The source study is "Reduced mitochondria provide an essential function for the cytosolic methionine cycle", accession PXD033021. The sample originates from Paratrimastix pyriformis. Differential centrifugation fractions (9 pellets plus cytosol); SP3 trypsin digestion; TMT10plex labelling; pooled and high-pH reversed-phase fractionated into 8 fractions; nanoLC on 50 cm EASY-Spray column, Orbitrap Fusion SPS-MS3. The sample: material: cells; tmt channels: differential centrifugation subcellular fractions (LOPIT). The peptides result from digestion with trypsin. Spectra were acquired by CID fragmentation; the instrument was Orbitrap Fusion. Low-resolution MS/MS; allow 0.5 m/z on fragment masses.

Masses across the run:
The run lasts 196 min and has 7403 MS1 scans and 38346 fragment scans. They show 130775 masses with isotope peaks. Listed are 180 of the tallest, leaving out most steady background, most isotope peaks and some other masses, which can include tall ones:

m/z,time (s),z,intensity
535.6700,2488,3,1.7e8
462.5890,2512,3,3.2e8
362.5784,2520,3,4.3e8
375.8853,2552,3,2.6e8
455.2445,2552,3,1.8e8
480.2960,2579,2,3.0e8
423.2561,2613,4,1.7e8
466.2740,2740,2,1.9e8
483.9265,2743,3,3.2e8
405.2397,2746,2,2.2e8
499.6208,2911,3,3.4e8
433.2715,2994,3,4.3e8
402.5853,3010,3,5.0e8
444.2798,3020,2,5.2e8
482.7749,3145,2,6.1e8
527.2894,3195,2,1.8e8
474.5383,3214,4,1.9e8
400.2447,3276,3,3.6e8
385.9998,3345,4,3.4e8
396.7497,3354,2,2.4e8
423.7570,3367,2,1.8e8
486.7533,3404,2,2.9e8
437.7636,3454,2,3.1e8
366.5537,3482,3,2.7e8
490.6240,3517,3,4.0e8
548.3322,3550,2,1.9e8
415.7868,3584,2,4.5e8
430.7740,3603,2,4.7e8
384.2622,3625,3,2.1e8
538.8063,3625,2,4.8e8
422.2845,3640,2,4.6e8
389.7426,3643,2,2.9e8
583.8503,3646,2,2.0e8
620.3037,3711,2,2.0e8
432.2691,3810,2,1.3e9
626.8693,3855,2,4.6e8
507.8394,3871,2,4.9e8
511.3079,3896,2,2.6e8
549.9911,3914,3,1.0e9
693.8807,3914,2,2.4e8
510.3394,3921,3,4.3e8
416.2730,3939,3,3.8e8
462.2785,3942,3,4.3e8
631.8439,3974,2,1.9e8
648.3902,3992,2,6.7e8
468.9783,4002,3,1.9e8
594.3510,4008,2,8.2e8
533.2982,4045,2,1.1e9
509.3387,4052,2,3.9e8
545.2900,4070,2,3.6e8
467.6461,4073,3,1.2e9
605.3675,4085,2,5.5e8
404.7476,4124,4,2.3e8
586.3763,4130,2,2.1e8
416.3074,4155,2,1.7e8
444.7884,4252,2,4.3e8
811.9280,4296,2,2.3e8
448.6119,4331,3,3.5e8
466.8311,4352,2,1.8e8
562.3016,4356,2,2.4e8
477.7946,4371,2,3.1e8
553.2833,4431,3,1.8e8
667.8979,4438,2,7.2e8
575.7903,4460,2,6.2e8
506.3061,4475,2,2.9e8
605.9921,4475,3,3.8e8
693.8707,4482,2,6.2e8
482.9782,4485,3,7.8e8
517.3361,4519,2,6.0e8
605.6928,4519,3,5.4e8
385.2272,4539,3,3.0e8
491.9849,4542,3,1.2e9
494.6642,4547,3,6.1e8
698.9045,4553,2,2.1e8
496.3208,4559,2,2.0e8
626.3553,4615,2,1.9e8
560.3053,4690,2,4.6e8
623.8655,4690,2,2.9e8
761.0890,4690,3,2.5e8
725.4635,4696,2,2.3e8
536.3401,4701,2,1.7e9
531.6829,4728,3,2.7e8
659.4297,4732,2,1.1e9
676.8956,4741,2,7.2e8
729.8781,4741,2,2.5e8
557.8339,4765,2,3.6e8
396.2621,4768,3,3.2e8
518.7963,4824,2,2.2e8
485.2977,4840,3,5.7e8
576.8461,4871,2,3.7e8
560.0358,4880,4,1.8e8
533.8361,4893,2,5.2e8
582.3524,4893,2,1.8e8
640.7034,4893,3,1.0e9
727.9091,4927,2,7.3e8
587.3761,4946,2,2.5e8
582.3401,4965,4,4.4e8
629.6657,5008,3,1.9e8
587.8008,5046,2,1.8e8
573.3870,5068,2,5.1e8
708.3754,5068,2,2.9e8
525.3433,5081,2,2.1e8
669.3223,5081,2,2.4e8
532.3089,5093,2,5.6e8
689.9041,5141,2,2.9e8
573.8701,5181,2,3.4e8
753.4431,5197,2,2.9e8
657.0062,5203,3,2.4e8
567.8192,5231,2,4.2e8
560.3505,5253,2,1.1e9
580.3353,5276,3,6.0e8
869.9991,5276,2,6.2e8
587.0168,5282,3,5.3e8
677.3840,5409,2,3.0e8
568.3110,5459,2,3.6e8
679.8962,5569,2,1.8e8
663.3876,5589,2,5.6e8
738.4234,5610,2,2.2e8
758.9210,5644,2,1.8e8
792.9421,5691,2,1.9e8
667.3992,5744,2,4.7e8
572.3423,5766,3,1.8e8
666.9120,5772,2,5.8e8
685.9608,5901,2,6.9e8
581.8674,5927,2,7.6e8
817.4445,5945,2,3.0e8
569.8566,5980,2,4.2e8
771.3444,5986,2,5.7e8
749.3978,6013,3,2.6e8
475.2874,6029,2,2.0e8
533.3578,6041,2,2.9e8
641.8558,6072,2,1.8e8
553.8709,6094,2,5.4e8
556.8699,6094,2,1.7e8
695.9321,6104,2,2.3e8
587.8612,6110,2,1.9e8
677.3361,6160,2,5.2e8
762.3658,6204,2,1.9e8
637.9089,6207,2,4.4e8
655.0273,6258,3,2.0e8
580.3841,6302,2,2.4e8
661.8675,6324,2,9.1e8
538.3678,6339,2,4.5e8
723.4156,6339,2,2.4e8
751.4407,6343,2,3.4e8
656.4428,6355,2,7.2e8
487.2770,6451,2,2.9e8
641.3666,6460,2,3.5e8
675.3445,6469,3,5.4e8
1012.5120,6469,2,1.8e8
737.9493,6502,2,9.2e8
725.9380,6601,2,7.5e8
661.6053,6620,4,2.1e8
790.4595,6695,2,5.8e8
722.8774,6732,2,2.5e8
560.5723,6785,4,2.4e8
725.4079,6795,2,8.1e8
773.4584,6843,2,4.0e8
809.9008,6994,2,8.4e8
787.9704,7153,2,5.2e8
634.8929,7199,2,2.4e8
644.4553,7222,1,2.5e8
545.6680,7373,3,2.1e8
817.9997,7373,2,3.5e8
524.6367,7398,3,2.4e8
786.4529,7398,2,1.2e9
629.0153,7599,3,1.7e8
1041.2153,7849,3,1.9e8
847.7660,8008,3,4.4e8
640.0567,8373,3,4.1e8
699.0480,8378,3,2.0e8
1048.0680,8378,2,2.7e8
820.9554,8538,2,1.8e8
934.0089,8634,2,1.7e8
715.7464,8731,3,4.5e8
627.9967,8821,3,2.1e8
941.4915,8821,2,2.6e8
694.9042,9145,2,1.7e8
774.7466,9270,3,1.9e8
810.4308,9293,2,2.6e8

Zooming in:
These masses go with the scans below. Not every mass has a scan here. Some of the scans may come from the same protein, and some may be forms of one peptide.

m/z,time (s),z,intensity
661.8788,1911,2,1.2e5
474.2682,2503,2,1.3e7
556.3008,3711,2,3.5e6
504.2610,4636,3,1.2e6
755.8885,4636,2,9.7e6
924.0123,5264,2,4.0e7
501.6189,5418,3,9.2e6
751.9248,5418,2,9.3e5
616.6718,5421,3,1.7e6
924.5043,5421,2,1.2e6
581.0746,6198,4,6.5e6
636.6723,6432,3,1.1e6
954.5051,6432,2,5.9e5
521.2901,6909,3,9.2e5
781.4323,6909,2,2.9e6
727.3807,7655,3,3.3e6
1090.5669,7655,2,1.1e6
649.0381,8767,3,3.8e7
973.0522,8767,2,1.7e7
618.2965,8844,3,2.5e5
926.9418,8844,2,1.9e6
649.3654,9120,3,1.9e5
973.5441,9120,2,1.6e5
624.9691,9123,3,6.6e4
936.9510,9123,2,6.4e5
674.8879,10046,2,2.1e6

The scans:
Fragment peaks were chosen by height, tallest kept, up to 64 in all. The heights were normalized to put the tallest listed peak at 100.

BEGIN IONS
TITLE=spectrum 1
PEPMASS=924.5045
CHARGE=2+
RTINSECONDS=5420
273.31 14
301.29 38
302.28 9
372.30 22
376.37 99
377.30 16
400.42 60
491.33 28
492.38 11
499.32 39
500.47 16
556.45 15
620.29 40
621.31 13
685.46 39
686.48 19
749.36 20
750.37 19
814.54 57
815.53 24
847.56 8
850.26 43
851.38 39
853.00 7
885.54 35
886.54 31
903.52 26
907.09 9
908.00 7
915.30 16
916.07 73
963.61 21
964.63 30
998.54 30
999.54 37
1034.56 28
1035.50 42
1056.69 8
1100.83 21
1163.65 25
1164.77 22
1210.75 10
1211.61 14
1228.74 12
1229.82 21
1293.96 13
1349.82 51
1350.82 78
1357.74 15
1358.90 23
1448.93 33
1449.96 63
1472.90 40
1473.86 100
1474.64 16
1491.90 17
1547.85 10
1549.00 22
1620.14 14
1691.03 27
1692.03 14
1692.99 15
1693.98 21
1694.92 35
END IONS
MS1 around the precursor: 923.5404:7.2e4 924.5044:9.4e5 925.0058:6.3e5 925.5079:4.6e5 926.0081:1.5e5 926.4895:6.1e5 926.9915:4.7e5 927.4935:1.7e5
First choice: [+229.1629]-AVVGEEALTQ[+0.9840]EDK[+229.1629] (very strong)
Interpreted peaks: 376.37 = y1 +K[+229.1629], 491.33 = y2 +D, 620.29 = y3 +E, 749.36 = y4 +Q[+0.9840], 850.26 = y5 +T, 963.61 = y6 +L, 1034.56 = y7 +A, 1163.65 = y8 +E, 1349.82 = y10 +GE, 1448.93 = y11 +V, 1547.85 = y12 +V, 301.29 = b1 +[+229.1629]-A, 400.42 = b2 +V, 499.32 = b3 +V, 556.45 = b4 +G, 685.46 = b5 +E, 814.54 = b6 +E, 885.54 = b7 +A, 998.54 = b8 +L, 1228.74 = b10 +TQ[+0.9840], 1357.74 = b11 +E, 1472.90 = b12 +D, 1210.75 = b10-H2O, 1211.61 = b10-NH3, 273.31 = a1, 372.30 = a2, 377.30 = y1 isotope, 492.38 = y2 isotope, 500.47 = b3 isotope, 621.31 = y3 isotope, 686.48 = b5 isotope, 815.53 = b6 isotope, 1164.77 = y8 isotope

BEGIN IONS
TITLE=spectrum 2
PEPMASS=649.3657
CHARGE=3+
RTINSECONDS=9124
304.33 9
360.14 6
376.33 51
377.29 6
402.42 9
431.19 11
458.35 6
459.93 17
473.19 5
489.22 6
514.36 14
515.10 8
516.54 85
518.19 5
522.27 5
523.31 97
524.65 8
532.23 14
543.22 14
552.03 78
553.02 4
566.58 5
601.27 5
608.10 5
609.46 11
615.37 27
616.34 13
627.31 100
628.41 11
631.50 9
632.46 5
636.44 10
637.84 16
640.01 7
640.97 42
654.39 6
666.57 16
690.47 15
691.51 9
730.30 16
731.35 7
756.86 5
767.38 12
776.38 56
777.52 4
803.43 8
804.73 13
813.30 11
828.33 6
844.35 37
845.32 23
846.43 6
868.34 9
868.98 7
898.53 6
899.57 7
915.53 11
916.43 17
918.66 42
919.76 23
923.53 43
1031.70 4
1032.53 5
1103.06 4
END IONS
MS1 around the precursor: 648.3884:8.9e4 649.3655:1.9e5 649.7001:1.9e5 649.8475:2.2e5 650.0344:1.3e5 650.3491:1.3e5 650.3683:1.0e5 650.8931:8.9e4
First choice: [+229.1629]-VTLFLN[+0.9840]LANDPTIER (strong)
Interpreted peaks: 304.33 = y2 +ER, 518.19 = y4 +TI, 615.37 = y5 +P, 730.30 = y6 +D, 844.35 = y7 +N, 915.53 = y8 +A, 458.35 = y8++, 690.47 = b4, 803.43 = b5 +L, 918.66 = b6 +N[+0.9840], 459.93 = b6++, 1031.70 = b7 +L, 516.54 = b7++, 552.03 = b8++ +A, 666.57 = b10++ +ND, 402.42 = a2 or b5++, 616.34 = y5 isotope, 691.51 = b4 isotope, 731.35 = y6 isotope, 845.32 = y7 isotope, 919.76 = b6 isotope

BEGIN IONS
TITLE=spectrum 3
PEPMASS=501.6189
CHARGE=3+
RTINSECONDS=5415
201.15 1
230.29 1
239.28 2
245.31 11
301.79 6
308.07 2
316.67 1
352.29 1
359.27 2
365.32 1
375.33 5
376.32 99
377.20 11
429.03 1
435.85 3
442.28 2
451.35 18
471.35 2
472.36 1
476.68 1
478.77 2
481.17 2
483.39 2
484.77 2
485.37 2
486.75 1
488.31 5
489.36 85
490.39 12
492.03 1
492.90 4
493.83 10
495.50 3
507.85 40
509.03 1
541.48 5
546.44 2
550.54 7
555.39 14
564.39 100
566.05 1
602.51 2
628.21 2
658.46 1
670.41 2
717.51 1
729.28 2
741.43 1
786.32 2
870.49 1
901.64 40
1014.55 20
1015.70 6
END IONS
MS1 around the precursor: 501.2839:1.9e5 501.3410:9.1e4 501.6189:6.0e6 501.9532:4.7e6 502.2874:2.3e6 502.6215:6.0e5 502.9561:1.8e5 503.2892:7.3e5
First choice: THLEFTGDILK[+229.1629] (very strong)
Interpreted peaks: 376.32 = y1 +K[+229.1629], 489.36 = y2 +L, 245.31 = y2++, 602.51 = y3 +I, 301.79 = y3++, 481.17 = b4, 628.21 = b5 +F, 729.28 = b6 +T, 901.64 = b8 +GD, 451.35 = b8++, 1014.55 = b9 +I, 507.85 = b9++, 564.39 = b10++ +L, 471.35 = y2-H2O, 555.39 = b10-H2O++, 377.20 = y1 isotope, 490.39 = y2 isotope, 1015.70 = b9 isotope

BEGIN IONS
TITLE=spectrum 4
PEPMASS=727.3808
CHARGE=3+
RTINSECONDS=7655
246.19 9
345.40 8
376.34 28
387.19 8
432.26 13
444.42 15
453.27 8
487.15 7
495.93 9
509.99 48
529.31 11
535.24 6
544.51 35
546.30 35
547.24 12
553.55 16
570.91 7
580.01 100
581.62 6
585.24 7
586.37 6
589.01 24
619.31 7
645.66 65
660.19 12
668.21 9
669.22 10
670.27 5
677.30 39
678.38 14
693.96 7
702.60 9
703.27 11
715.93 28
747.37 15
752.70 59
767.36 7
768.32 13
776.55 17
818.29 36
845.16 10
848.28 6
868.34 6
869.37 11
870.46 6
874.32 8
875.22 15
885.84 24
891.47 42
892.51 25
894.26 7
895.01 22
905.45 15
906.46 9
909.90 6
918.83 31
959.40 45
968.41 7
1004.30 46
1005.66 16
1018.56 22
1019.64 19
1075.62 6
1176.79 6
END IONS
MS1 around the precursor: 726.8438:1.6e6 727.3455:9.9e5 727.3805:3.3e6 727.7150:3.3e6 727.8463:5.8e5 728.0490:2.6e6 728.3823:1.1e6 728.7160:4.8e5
First choice: [+229.1629]-EM[+15.9949]IQTGISAIDVMNSVAR (very strong)
Interpreted peaks: 246.19 = y2 +AR, 345.40 = y3 +V, 432.26 = y4 +S, 546.30 = y5 +N, 677.30 = y6 +M, 776.55 = y7 +V, 891.47 = y8 +D, 1075.62 = y10 +AI, 619.31 = b3 +[+229.1629]-EM[+15.9949]I, 747.37 = b4 +Q, 905.45 = b6 +TG, 453.27 = b6++, 1018.56 = b7 +I, 509.99 = b7++, 1176.79 = b9 +SA, 589.01 = b9++, 645.66 = b10++ +I, 703.27 = b11++ +D, 752.70 = b12++ +V, 818.29 = b13++ +M, 875.22 = b14++ +N, 918.83 = b15++ +S, 580.01 = b9-H2O++, 693.96 = b11-H2O++, 529.31 = y5-NH3 or y10-H2O++, 547.24 = y5 isotope, 678.38 = y6 isotope, 892.51 = y8 isotope, 906.46 = b6 isotope

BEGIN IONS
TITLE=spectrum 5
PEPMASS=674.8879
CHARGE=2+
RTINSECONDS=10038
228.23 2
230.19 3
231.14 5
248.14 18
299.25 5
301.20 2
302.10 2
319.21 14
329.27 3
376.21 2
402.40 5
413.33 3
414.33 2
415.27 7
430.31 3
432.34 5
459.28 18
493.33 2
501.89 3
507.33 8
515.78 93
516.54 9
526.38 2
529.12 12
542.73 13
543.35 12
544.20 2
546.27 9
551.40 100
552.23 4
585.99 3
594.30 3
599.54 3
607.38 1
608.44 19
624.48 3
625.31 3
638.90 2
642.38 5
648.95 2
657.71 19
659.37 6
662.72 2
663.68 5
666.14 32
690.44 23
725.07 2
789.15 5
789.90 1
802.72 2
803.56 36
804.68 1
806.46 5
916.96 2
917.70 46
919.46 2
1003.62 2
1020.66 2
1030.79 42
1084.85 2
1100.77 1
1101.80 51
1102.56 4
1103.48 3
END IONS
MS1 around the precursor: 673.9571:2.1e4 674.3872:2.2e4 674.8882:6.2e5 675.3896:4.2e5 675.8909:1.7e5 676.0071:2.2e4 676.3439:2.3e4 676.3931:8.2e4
First choice: [+229.1629]-VTLFLNLAND (very strong)
Interpreted peaks: 248.14 = y2 +ND, 319.21 = y3 +A, 432.34 = y4 +L, 546.27 = y5 +N, 659.37 = y6 +L, 806.46 = y7 +F, 919.46 = y8 +L, 1020.66 = y9 +T, 329.27 = b1 +[+229.1629]-V, 430.31 = b2 +T, 543.35 = b3 +L, 690.44 = b4 +F, 803.56 = b5 +L, 917.70 = b6 +N, 1030.79 = b7 +L, 1101.80 = b8 +A, 230.19 = y2-H2O, 231.14 = y2-NH3, 302.10 = y3-NH3, 415.27 = y4-NH3, 642.38 = y6-NH3, 413.33 = b2-NH3, 402.40 = a2, 666.14 = prec-H2O++, 544.20 = b3 isotope, 804.68 = b5 isotope

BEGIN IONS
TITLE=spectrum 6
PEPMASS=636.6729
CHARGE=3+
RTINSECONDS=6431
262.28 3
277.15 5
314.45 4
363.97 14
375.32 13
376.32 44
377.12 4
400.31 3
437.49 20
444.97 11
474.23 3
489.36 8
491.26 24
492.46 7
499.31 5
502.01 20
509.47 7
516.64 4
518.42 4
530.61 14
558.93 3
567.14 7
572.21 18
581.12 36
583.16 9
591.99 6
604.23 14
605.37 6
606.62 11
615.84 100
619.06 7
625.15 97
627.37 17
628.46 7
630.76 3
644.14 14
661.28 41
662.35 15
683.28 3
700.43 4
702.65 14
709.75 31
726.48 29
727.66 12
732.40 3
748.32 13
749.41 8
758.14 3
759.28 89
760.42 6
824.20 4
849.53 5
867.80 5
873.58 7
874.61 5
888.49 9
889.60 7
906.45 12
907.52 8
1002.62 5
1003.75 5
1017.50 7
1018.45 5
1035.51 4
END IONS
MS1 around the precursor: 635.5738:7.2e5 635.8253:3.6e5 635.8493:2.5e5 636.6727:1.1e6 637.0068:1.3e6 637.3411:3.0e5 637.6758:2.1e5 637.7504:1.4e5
First choice: [+229.1629]-AVVQVFEGTSGIDNSR (very strong)
Interpreted peaks: 262.28 = y2 +SR, 376.32 = y3 +N, 491.26 = y4 +D, 604.23 = y5 +I, 661.28 = y6 +G, 748.32 = y7 +S, 849.53 = y8 +T, 906.45 = y9 +G, 1035.51 = y10 +E, 518.42 = y10++, 591.99 = y11++ +F, 400.31 = b2 +[+229.1629]-AV, 499.31 = b3 +V, 627.37 = b4 +Q, 726.48 = b5 +V, 363.97 = b5++, 873.58 = b6 +F, 437.49 = b6++, 1002.62 = b7 +E, 502.01 = b7++, 530.61 = b8++ +G, 581.12 = b9++ +T, 709.75 = b12++ +SGI, 474.23 = y4-NH3, 1017.50 = y10-H2O, 700.43 = b12-H2O++, 492.46 = y4 isotope, 605.37 = y5 isotope, 628.46 = b4 isotope, 662.35 = y6 isotope, 727.66 = b5 isotope, 749.41 = y7 isotope, 874.61 = b6 isotope, 907.52 = y9 isotope

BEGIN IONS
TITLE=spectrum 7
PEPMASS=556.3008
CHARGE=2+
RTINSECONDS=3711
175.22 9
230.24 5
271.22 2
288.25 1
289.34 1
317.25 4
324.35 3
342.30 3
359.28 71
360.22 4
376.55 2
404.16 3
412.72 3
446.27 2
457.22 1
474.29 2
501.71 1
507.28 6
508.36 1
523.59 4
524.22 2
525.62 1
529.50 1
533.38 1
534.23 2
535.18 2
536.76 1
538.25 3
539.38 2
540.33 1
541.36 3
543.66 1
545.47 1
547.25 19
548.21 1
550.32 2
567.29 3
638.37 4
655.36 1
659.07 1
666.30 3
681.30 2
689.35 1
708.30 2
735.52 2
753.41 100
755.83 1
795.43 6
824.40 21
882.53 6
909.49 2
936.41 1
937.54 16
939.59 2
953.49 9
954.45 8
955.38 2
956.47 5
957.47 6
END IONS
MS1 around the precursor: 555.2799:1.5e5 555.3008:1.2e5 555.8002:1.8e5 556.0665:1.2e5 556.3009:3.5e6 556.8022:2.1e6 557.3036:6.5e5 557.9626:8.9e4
First choice: [+229.1629]-SSYADALR (very strong)
Interpreted peaks: 175.22 = y1 +R, 359.28 = y3 +AL, 708.30 = y6 +YAD, 795.43 = y7 +S, 317.25 = b1 +[+229.1629]-S, 404.16 = b2 +S, 567.29 = b3 +Y, 638.37 = b4 +A, 753.41 = b5 +D, 824.40 = b6 +A, 937.54 = b7 +L, 342.30 = y3-NH3, 547.25 = prec-H2O++, 360.22 = y3 isotope

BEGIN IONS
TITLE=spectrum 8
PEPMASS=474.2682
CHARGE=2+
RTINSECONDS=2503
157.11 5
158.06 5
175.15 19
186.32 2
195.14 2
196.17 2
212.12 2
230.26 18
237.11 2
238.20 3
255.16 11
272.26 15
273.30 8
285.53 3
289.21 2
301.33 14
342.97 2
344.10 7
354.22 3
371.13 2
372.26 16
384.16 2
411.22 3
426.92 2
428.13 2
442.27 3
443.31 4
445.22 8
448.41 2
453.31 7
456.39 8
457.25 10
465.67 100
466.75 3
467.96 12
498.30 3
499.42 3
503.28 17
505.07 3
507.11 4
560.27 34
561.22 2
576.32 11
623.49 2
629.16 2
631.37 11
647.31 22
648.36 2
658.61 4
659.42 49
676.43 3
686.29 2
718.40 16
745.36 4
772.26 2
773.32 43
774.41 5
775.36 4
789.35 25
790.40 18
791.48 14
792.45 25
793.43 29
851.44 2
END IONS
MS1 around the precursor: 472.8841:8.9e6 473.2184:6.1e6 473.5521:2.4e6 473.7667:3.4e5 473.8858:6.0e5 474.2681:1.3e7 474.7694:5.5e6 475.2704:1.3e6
First choice: [+229.1629]-AAMGVNR (very strong)
Interpreted peaks: 175.15 = y1 +R, 289.21 = y2 +N, 445.22 = y4 +GV, 576.32 = y5 +M, 647.31 = y6 +A, 301.33 = b1 +[+229.1629]-A, 372.26 = b2 +A, 503.28 = b3 +M, 560.27 = b4 +G, 659.42 = b5 +V, 773.32 = b6 +N, 157.11 = y1-H2O, 158.06 = y1-NH3, 428.13 = y4-NH3, 354.22 = b2-H2O, 631.37 = a5, 465.67 = prec-H2O++, 561.22 = b4 isotope, 648.36 = y6 isotope, 774.41 = b6 isotope

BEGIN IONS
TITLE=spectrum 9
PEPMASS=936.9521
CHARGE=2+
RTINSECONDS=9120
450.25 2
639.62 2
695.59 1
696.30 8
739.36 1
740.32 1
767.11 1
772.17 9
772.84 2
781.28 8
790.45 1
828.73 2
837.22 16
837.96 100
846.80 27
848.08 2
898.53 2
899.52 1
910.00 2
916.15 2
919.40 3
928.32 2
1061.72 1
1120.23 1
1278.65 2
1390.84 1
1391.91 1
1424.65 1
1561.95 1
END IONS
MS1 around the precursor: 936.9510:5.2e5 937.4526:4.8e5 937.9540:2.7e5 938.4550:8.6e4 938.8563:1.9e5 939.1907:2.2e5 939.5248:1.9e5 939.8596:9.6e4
First choice: [+229.1629]-GYPGYMYTDLSTIY (strong)
Interpreted peaks: 450.25 = b2 +[+229.1629]-GY

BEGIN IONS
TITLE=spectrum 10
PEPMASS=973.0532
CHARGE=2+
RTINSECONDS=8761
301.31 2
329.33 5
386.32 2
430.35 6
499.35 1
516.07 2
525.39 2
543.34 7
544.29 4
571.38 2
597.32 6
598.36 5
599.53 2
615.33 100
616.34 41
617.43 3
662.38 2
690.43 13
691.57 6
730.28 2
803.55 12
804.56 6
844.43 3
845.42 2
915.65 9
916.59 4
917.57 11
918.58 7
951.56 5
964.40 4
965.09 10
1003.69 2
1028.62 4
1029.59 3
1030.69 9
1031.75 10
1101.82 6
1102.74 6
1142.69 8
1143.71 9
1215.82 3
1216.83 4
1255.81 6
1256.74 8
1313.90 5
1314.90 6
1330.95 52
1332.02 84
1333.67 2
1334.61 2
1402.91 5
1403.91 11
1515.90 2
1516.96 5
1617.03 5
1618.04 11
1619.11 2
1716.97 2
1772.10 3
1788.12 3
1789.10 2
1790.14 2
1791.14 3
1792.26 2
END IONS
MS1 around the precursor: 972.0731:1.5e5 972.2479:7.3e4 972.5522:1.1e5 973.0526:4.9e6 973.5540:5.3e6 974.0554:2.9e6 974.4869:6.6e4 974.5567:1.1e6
Compared with scan 2, the neutral mass is about 0.98 Da lighter. Recurring here: that scan's b4, b5, y5, y7 and y8.
First choice: [+229.1629]-VTLFLNLANDPTIER (very strong)
Interpreted peaks: 615.33 = y5, 844.43 = y7 +ND, 915.65 = y8 +A, 1028.62 = y9 +L, 1142.69 = y10 +N, 1255.81 = y11 +L, 1402.91 = y12 +F, 1617.03 = y14 +TL, 329.33 = b1 +[+229.1629]-V, 430.35 = b2 +T, 543.34 = b3 +L, 690.43 = b4 +F, 803.55 = b5 +L, 917.57 = b6 +N, 1030.69 = b7 +L, 1101.82 = b8 +A, 1215.82 = b9 +N, 1330.95 = b10 +D, 597.32 = y5-H2O, 525.39 = b3-H2O, 1313.90 = b10-NH3, 301.31 = a1, 616.34 = y5 isotope, 691.57 = b4 isotope, 804.56 = b5 isotope, 845.42 = y7 isotope, 916.59 = y8 isotope, 918.58 = b6 isotope, 1029.59 = y9 isotope

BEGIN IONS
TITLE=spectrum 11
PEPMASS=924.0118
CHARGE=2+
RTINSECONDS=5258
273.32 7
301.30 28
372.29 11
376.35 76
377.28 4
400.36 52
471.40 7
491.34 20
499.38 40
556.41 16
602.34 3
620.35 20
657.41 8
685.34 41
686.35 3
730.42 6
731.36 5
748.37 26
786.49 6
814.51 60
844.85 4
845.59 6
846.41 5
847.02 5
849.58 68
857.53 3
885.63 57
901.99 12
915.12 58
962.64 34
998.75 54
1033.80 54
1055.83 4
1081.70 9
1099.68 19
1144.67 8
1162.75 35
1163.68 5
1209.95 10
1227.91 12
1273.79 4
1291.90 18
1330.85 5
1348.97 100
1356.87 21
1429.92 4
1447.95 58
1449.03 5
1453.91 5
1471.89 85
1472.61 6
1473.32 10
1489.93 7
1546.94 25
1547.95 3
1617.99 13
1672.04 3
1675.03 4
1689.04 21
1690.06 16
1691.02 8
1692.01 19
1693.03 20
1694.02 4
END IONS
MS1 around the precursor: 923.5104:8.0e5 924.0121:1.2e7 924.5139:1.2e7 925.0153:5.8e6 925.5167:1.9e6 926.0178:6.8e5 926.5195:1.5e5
Compared with scan 1, the neutral mass is about 0.99 Da lighter. Shared peaks include scan 1's b4, b5, b6, b7, b8, y1, y2 and y3.
First choice: [+229.1629]-AVVGEEALTQEDK[+229.1629] (very strong)
Interpreted peaks: 376.35 = y1 +K[+229.1629], 491.34 = y2 +D, 620.35 = y3 +E, 748.37 = y4 +Q, 849.58 = y5 +T, 962.64 = y6 +L, 1033.80 = y7 +A, 1162.75 = y8 +E, 1291.90 = y9 +E, 1348.97 = y10 +G, 1447.95 = y11 +V, 1546.94 = y12 +V, 301.30 = b1 +[+229.1629]-A, 400.36 = b2 +V, 499.38 = b3 +V, 556.41 = b4 +G, 685.34 = b5 +E, 814.51 = b6 +E, 885.63 = b7 +A, 998.75 = b8 +L, 1099.68 = b9 +T, 1227.91 = b10 +Q, 1356.87 = b11 +E, 1471.89 = b12 +D, 602.34 = y3-H2O, 730.42 = y4-H2O, 1144.67 = y8-H2O, 1273.79 = y9-H2O, 1330.85 = y10-H2O, 1429.92 = y11-H2O, 1081.70 = b9-H2O, 1453.91 = b12-H2O, 273.32 = a1, 372.29 = a2, 471.40 = a3, 657.41 = a5, 786.49 = a6, 857.53 = a7, 915.12 = prec-H2O++, 377.28 = y1 isotope, 686.35 = b5 isotope, 1163.68 = y8 isotope, 1449.03 = y11 isotope, 1547.95 = y12 isotope

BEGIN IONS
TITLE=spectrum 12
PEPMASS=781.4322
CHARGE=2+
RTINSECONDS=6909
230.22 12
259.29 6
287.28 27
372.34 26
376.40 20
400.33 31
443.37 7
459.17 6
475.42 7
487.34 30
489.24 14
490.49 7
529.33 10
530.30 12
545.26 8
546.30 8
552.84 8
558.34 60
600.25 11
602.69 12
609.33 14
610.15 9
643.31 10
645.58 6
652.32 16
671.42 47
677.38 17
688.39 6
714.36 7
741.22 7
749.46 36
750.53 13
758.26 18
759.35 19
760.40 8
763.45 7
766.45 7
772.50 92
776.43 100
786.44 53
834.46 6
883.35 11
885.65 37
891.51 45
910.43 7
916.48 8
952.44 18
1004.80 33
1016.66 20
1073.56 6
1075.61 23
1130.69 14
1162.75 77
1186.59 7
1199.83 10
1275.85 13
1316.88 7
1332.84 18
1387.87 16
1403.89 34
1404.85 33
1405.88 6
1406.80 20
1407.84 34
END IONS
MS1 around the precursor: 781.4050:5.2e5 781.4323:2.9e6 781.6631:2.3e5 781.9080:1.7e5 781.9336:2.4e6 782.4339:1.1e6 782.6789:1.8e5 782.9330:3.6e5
Relative to scan 4, the neutral mass is about 618.27 Da lighter. Recurring here: that scan's y5, y6, y7, y8 and y10. Shifted by that mass: scan 4's b6 to 287.28 (b1 here), b7 to 400.33 (b2 here), b9 to 558.34 (b4 here).
First choice: [+229.1629]-GISAIDVMNSVAR (very strong)
Interpreted peaks: 546.30 = y5, 677.38 = y6 +M, 776.43 = y7 +V, 891.51 = y8 +D, 1004.80 = y9 +I, 1075.61 = y10 +A, 1162.75 = y11 +S, 1275.85 = y12 +I, 287.28 = b1 +[+229.1629]-G, 400.33 = b2 +I, 487.34 = b3 +S, 558.34 = b4 +A, 671.42 = b5 +I, 786.44 = b6 +D, 885.65 = b7 +V, 1016.66 = b8 +M, 1130.69 = b9 +N, 1316.88 = b11 +SV, 1387.87 = b12 +A, 759.35 = y7-NH3, 259.29 = a1, 372.34 = a2, 530.30 = a4, 529.33 = y5-NH3 or y10-H2O++, 772.50 = prec-H2O++, 760.40 = y7-NH3 isotope

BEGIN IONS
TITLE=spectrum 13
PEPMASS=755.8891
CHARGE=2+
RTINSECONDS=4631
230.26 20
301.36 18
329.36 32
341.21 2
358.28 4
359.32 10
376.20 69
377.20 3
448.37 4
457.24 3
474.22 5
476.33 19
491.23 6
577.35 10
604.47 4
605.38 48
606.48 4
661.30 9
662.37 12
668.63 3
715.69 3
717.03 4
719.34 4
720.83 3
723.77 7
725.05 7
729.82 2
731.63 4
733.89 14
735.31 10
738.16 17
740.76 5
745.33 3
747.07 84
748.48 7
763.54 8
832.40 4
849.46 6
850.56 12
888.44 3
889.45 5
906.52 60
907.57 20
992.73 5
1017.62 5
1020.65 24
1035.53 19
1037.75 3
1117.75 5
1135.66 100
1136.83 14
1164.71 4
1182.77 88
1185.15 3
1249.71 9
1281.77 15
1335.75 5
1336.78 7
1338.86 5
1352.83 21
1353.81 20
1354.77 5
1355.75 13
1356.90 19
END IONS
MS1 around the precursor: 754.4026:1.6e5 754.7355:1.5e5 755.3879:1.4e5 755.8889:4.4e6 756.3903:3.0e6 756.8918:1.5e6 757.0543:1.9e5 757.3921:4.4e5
Relative to scan 6, the neutral mass is about 397.23 Da lighter. The peaks in common include that scan's y3, y4, y5, y6, y7, y8, y9 and y10. Moved by the same mass: scan 6's b5 to 329.36 (b1 here), b6 to 476.33 (b2 here), b7 to 605.38 (b3 here).
First choice: [+229.1629]-VFEGTSGIDNSR (very strong)
Interpreted peaks: 376.20 = y3 +NSR, 491.23 = y4 +D, 604.47 = y5 +I, 661.30 = y6 +G, 748.48 = y7 +S, 849.46 = y8 +T, 906.52 = y9 +G, 1035.53 = y10 +E, 1182.77 = y11 +F, 329.36 = b1 +[+229.1629]-V, 476.33 = b2 +F, 605.38 = b3 +E, 662.37 = b4 +G, 763.54 = b5 +T, 850.56 = b6 +S, 907.57 = b7 +G, 1020.65 = b8 +I, 1135.66 = b9 +D, 1249.71 = b10 +N, 1336.78 = b11 +S, 358.28 = y3-H2O, 359.32 = y3-NH3, 474.22 = y4-NH3, 888.44 = y9-H2O, 1017.62 = y10-H2O, 1164.71 = y11-H2O, 1117.75 = b9-H2O, 301.36 = a1, 448.37 = a2, 577.35 = a3, 992.73 = a8, 747.07 = prec-H2O++, 377.20 = y3 isotope, 606.48 = b3 isotope, 1136.83 = b9 isotope

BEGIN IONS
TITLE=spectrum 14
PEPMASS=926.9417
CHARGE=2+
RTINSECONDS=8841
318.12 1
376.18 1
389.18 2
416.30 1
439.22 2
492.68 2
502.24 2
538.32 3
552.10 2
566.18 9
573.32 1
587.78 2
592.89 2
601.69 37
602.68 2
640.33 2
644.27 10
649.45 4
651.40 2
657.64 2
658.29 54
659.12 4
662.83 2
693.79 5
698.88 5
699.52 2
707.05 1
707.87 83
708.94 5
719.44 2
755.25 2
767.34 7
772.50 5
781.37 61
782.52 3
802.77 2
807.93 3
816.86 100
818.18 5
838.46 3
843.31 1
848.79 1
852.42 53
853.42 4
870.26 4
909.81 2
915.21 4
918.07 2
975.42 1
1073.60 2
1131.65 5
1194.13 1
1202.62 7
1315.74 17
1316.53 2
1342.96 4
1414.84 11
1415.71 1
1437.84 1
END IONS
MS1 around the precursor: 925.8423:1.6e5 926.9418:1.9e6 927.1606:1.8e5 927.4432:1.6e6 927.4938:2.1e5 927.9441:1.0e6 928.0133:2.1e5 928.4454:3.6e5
First choice: [+229.1629]-ADSHDDNFAIVFAAM (very strong)
Interpreted peaks: 439.22 = y4, 538.32 = y5 +V, 870.26 = b6, 1131.65 = b8 +NF, 566.18 = b8++, 1202.62 = b9 +A, 601.69 = b9++, 1315.74 = b10 +I, 658.29 = b10++, 1414.84 = b11 +V, 707.87 = b11++, 781.37 = b12++ +F, 816.86 = b13++ +A, 852.42 = b6-H2O, 853.42 = b6-H2O isotope, 1415.71 = b11 isotope

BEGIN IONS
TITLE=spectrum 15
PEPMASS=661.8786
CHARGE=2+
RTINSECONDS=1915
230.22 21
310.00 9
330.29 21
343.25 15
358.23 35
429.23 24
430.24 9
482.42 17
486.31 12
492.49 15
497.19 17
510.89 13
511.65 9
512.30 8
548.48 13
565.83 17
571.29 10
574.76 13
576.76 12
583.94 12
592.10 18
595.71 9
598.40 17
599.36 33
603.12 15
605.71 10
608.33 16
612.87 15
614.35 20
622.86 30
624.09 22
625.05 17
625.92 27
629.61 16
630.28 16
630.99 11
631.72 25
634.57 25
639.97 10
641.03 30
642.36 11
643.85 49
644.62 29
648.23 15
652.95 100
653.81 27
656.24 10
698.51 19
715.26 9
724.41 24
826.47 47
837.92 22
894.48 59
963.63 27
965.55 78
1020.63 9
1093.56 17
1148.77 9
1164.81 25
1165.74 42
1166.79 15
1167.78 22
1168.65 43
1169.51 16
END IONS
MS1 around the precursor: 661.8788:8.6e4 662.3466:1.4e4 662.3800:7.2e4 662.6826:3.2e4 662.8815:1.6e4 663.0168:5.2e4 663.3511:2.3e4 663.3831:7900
First choice: [+229.1629]-QAGLVQHGQR (very strong)
Interpreted peaks: 497.19 = y4, 724.41 = y6 +VQ, 894.48 = y8 +GL, 965.55 = y9 +A, 358.23 = b1 +[+229.1629]-Q, 429.23 = b2 +A, 486.31 = b3 +G, 599.36 = b4 +L, 698.51 = b5 +V, 826.47 = b6 +Q, 963.63 = b7 +H, 1020.63 = b8 +G, 1148.77 = b9 +Q, 608.33 = y5-NH3, 330.29 = a1, 571.29 = a4, 652.95 = prec-H2O++, 430.24 = b2 isotope

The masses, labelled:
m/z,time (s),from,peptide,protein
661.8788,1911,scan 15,[+229.1629]-QAGLVQHGQR,Vacuolar proton pump subunit B (A0ABQ8U8N5)
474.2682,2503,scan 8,[+229.1629]-AAMGVNR,Vacuolar proton pump subunit B (A0ABQ8U8N5)
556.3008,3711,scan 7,[+229.1629]-SSYADALR,Vacuolar proton pump subunit B (A0ABQ8U8N5)
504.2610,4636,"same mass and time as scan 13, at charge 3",[+229.1629]-VFEGTSGIDNSR,Vacuolar proton pump subunit B (A0ABQ8U8N5)
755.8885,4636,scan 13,[+229.1629]-VFEGTSGIDNSR,Vacuolar proton pump subunit B (A0ABQ8U8N5)
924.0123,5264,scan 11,[+229.1629]-AVVGEEALTQEDK[+229.1629],Vacuolar proton pump subunit B (A0ABQ8U8N5)
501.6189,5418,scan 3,THLEFTGDILK[+229.1629],Vacuolar proton pump subunit B (A0ABQ8U8N5)
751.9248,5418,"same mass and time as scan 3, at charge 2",THLEFTGDILK[+229.1629],Vacuolar proton pump subunit B (A0ABQ8U8N5)
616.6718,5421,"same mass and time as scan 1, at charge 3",[+229.1629]-AVVGEEALTQ[+0.9840]EDK[+229.1629],Vacuolar proton pump subunit B (A0ABQ8U8N5)
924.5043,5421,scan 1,[+229.1629]-AVVGEEALTQ[+0.9840]EDK[+229.1629],Vacuolar proton pump subunit B (A0ABQ8U8N5)
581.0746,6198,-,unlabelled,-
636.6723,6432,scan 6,[+229.1629]-AVVQVFEGTSGIDNSR,Vacuolar proton pump subunit B (A0ABQ8U8N5)
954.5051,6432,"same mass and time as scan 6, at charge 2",[+229.1629]-AVVQVFEGTSGIDNSR,Vacuolar proton pump subunit B (A0ABQ8U8N5)
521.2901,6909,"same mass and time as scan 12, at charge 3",[+229.1629]-GISAIDVMNSVAR,Vacuolar proton pump subunit B (A0ABQ8U8N5)
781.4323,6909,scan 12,[+229.1629]-GISAIDVMNSVAR,Vacuolar proton pump subunit B (A0ABQ8U8N5)
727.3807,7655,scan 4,[+229.1629]-EM[+15.9949]IQTGISAIDVMNSVAR,Vacuolar proton pump subunit B (A0ABQ8U8N5)
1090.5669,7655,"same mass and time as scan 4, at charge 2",[+229.1629]-EM[+15.9949]IQTGISAIDVMNSVAR,Vacuolar proton pump subunit B (A0ABQ8U8N5)
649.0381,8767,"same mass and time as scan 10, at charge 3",[+229.1629]-VTLFLNLANDPTIER,Vacuolar proton pump subunit B (A0ABQ8U8N5)
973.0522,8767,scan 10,[+229.1629]-VTLFLNLANDPTIER,Vacuolar proton pump subunit B (A0ABQ8U8N5)
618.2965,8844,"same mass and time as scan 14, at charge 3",[+229.1629]-ADSHDDNFAIVFAAM,Vacuolar proton pump subunit B (A0ABQ8U8N5)
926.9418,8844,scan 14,[+229.1629]-ADSHDDNFAIVFAAM,Vacuolar proton pump subunit B (A0ABQ8U8N5)
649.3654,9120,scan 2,[+229.1629]-VTLFLN[+0.9840]LANDPTIER,Vacuolar proton pump subunit B (A0ABQ8U8N5)
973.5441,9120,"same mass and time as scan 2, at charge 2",[+229.1629]-VTLFLN[+0.9840]LANDPTIER,Vacuolar proton pump subunit B (A0ABQ8U8N5)
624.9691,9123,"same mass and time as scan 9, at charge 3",[+229.1629]-GYPGYMYTDLSTIY,Vacuolar proton pump subunit B (A0ABQ8U8N5)
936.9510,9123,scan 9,[+229.1629]-GYPGYMYTDLSTIY,Vacuolar proton pump subunit B (A0ABQ8U8N5)
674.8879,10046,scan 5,[+229.1629]-VTLFLNLAND,Vacuolar proton pump subunit B (A0ABQ8U8N5)

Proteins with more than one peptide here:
- Scans 1, 2, 3, 4, 5, 6, 7, 8, 9, 10, 11, 12, 13, 14 and 15: 13 peptides of Vacuolar proton pump subunit B (PAPYR_10012, A0ABQ8U8N5). These scans cover residues 52-78, 126-143, 167-195, 214-228, 258-265, 279-292 and 394-406 of its 470 residues.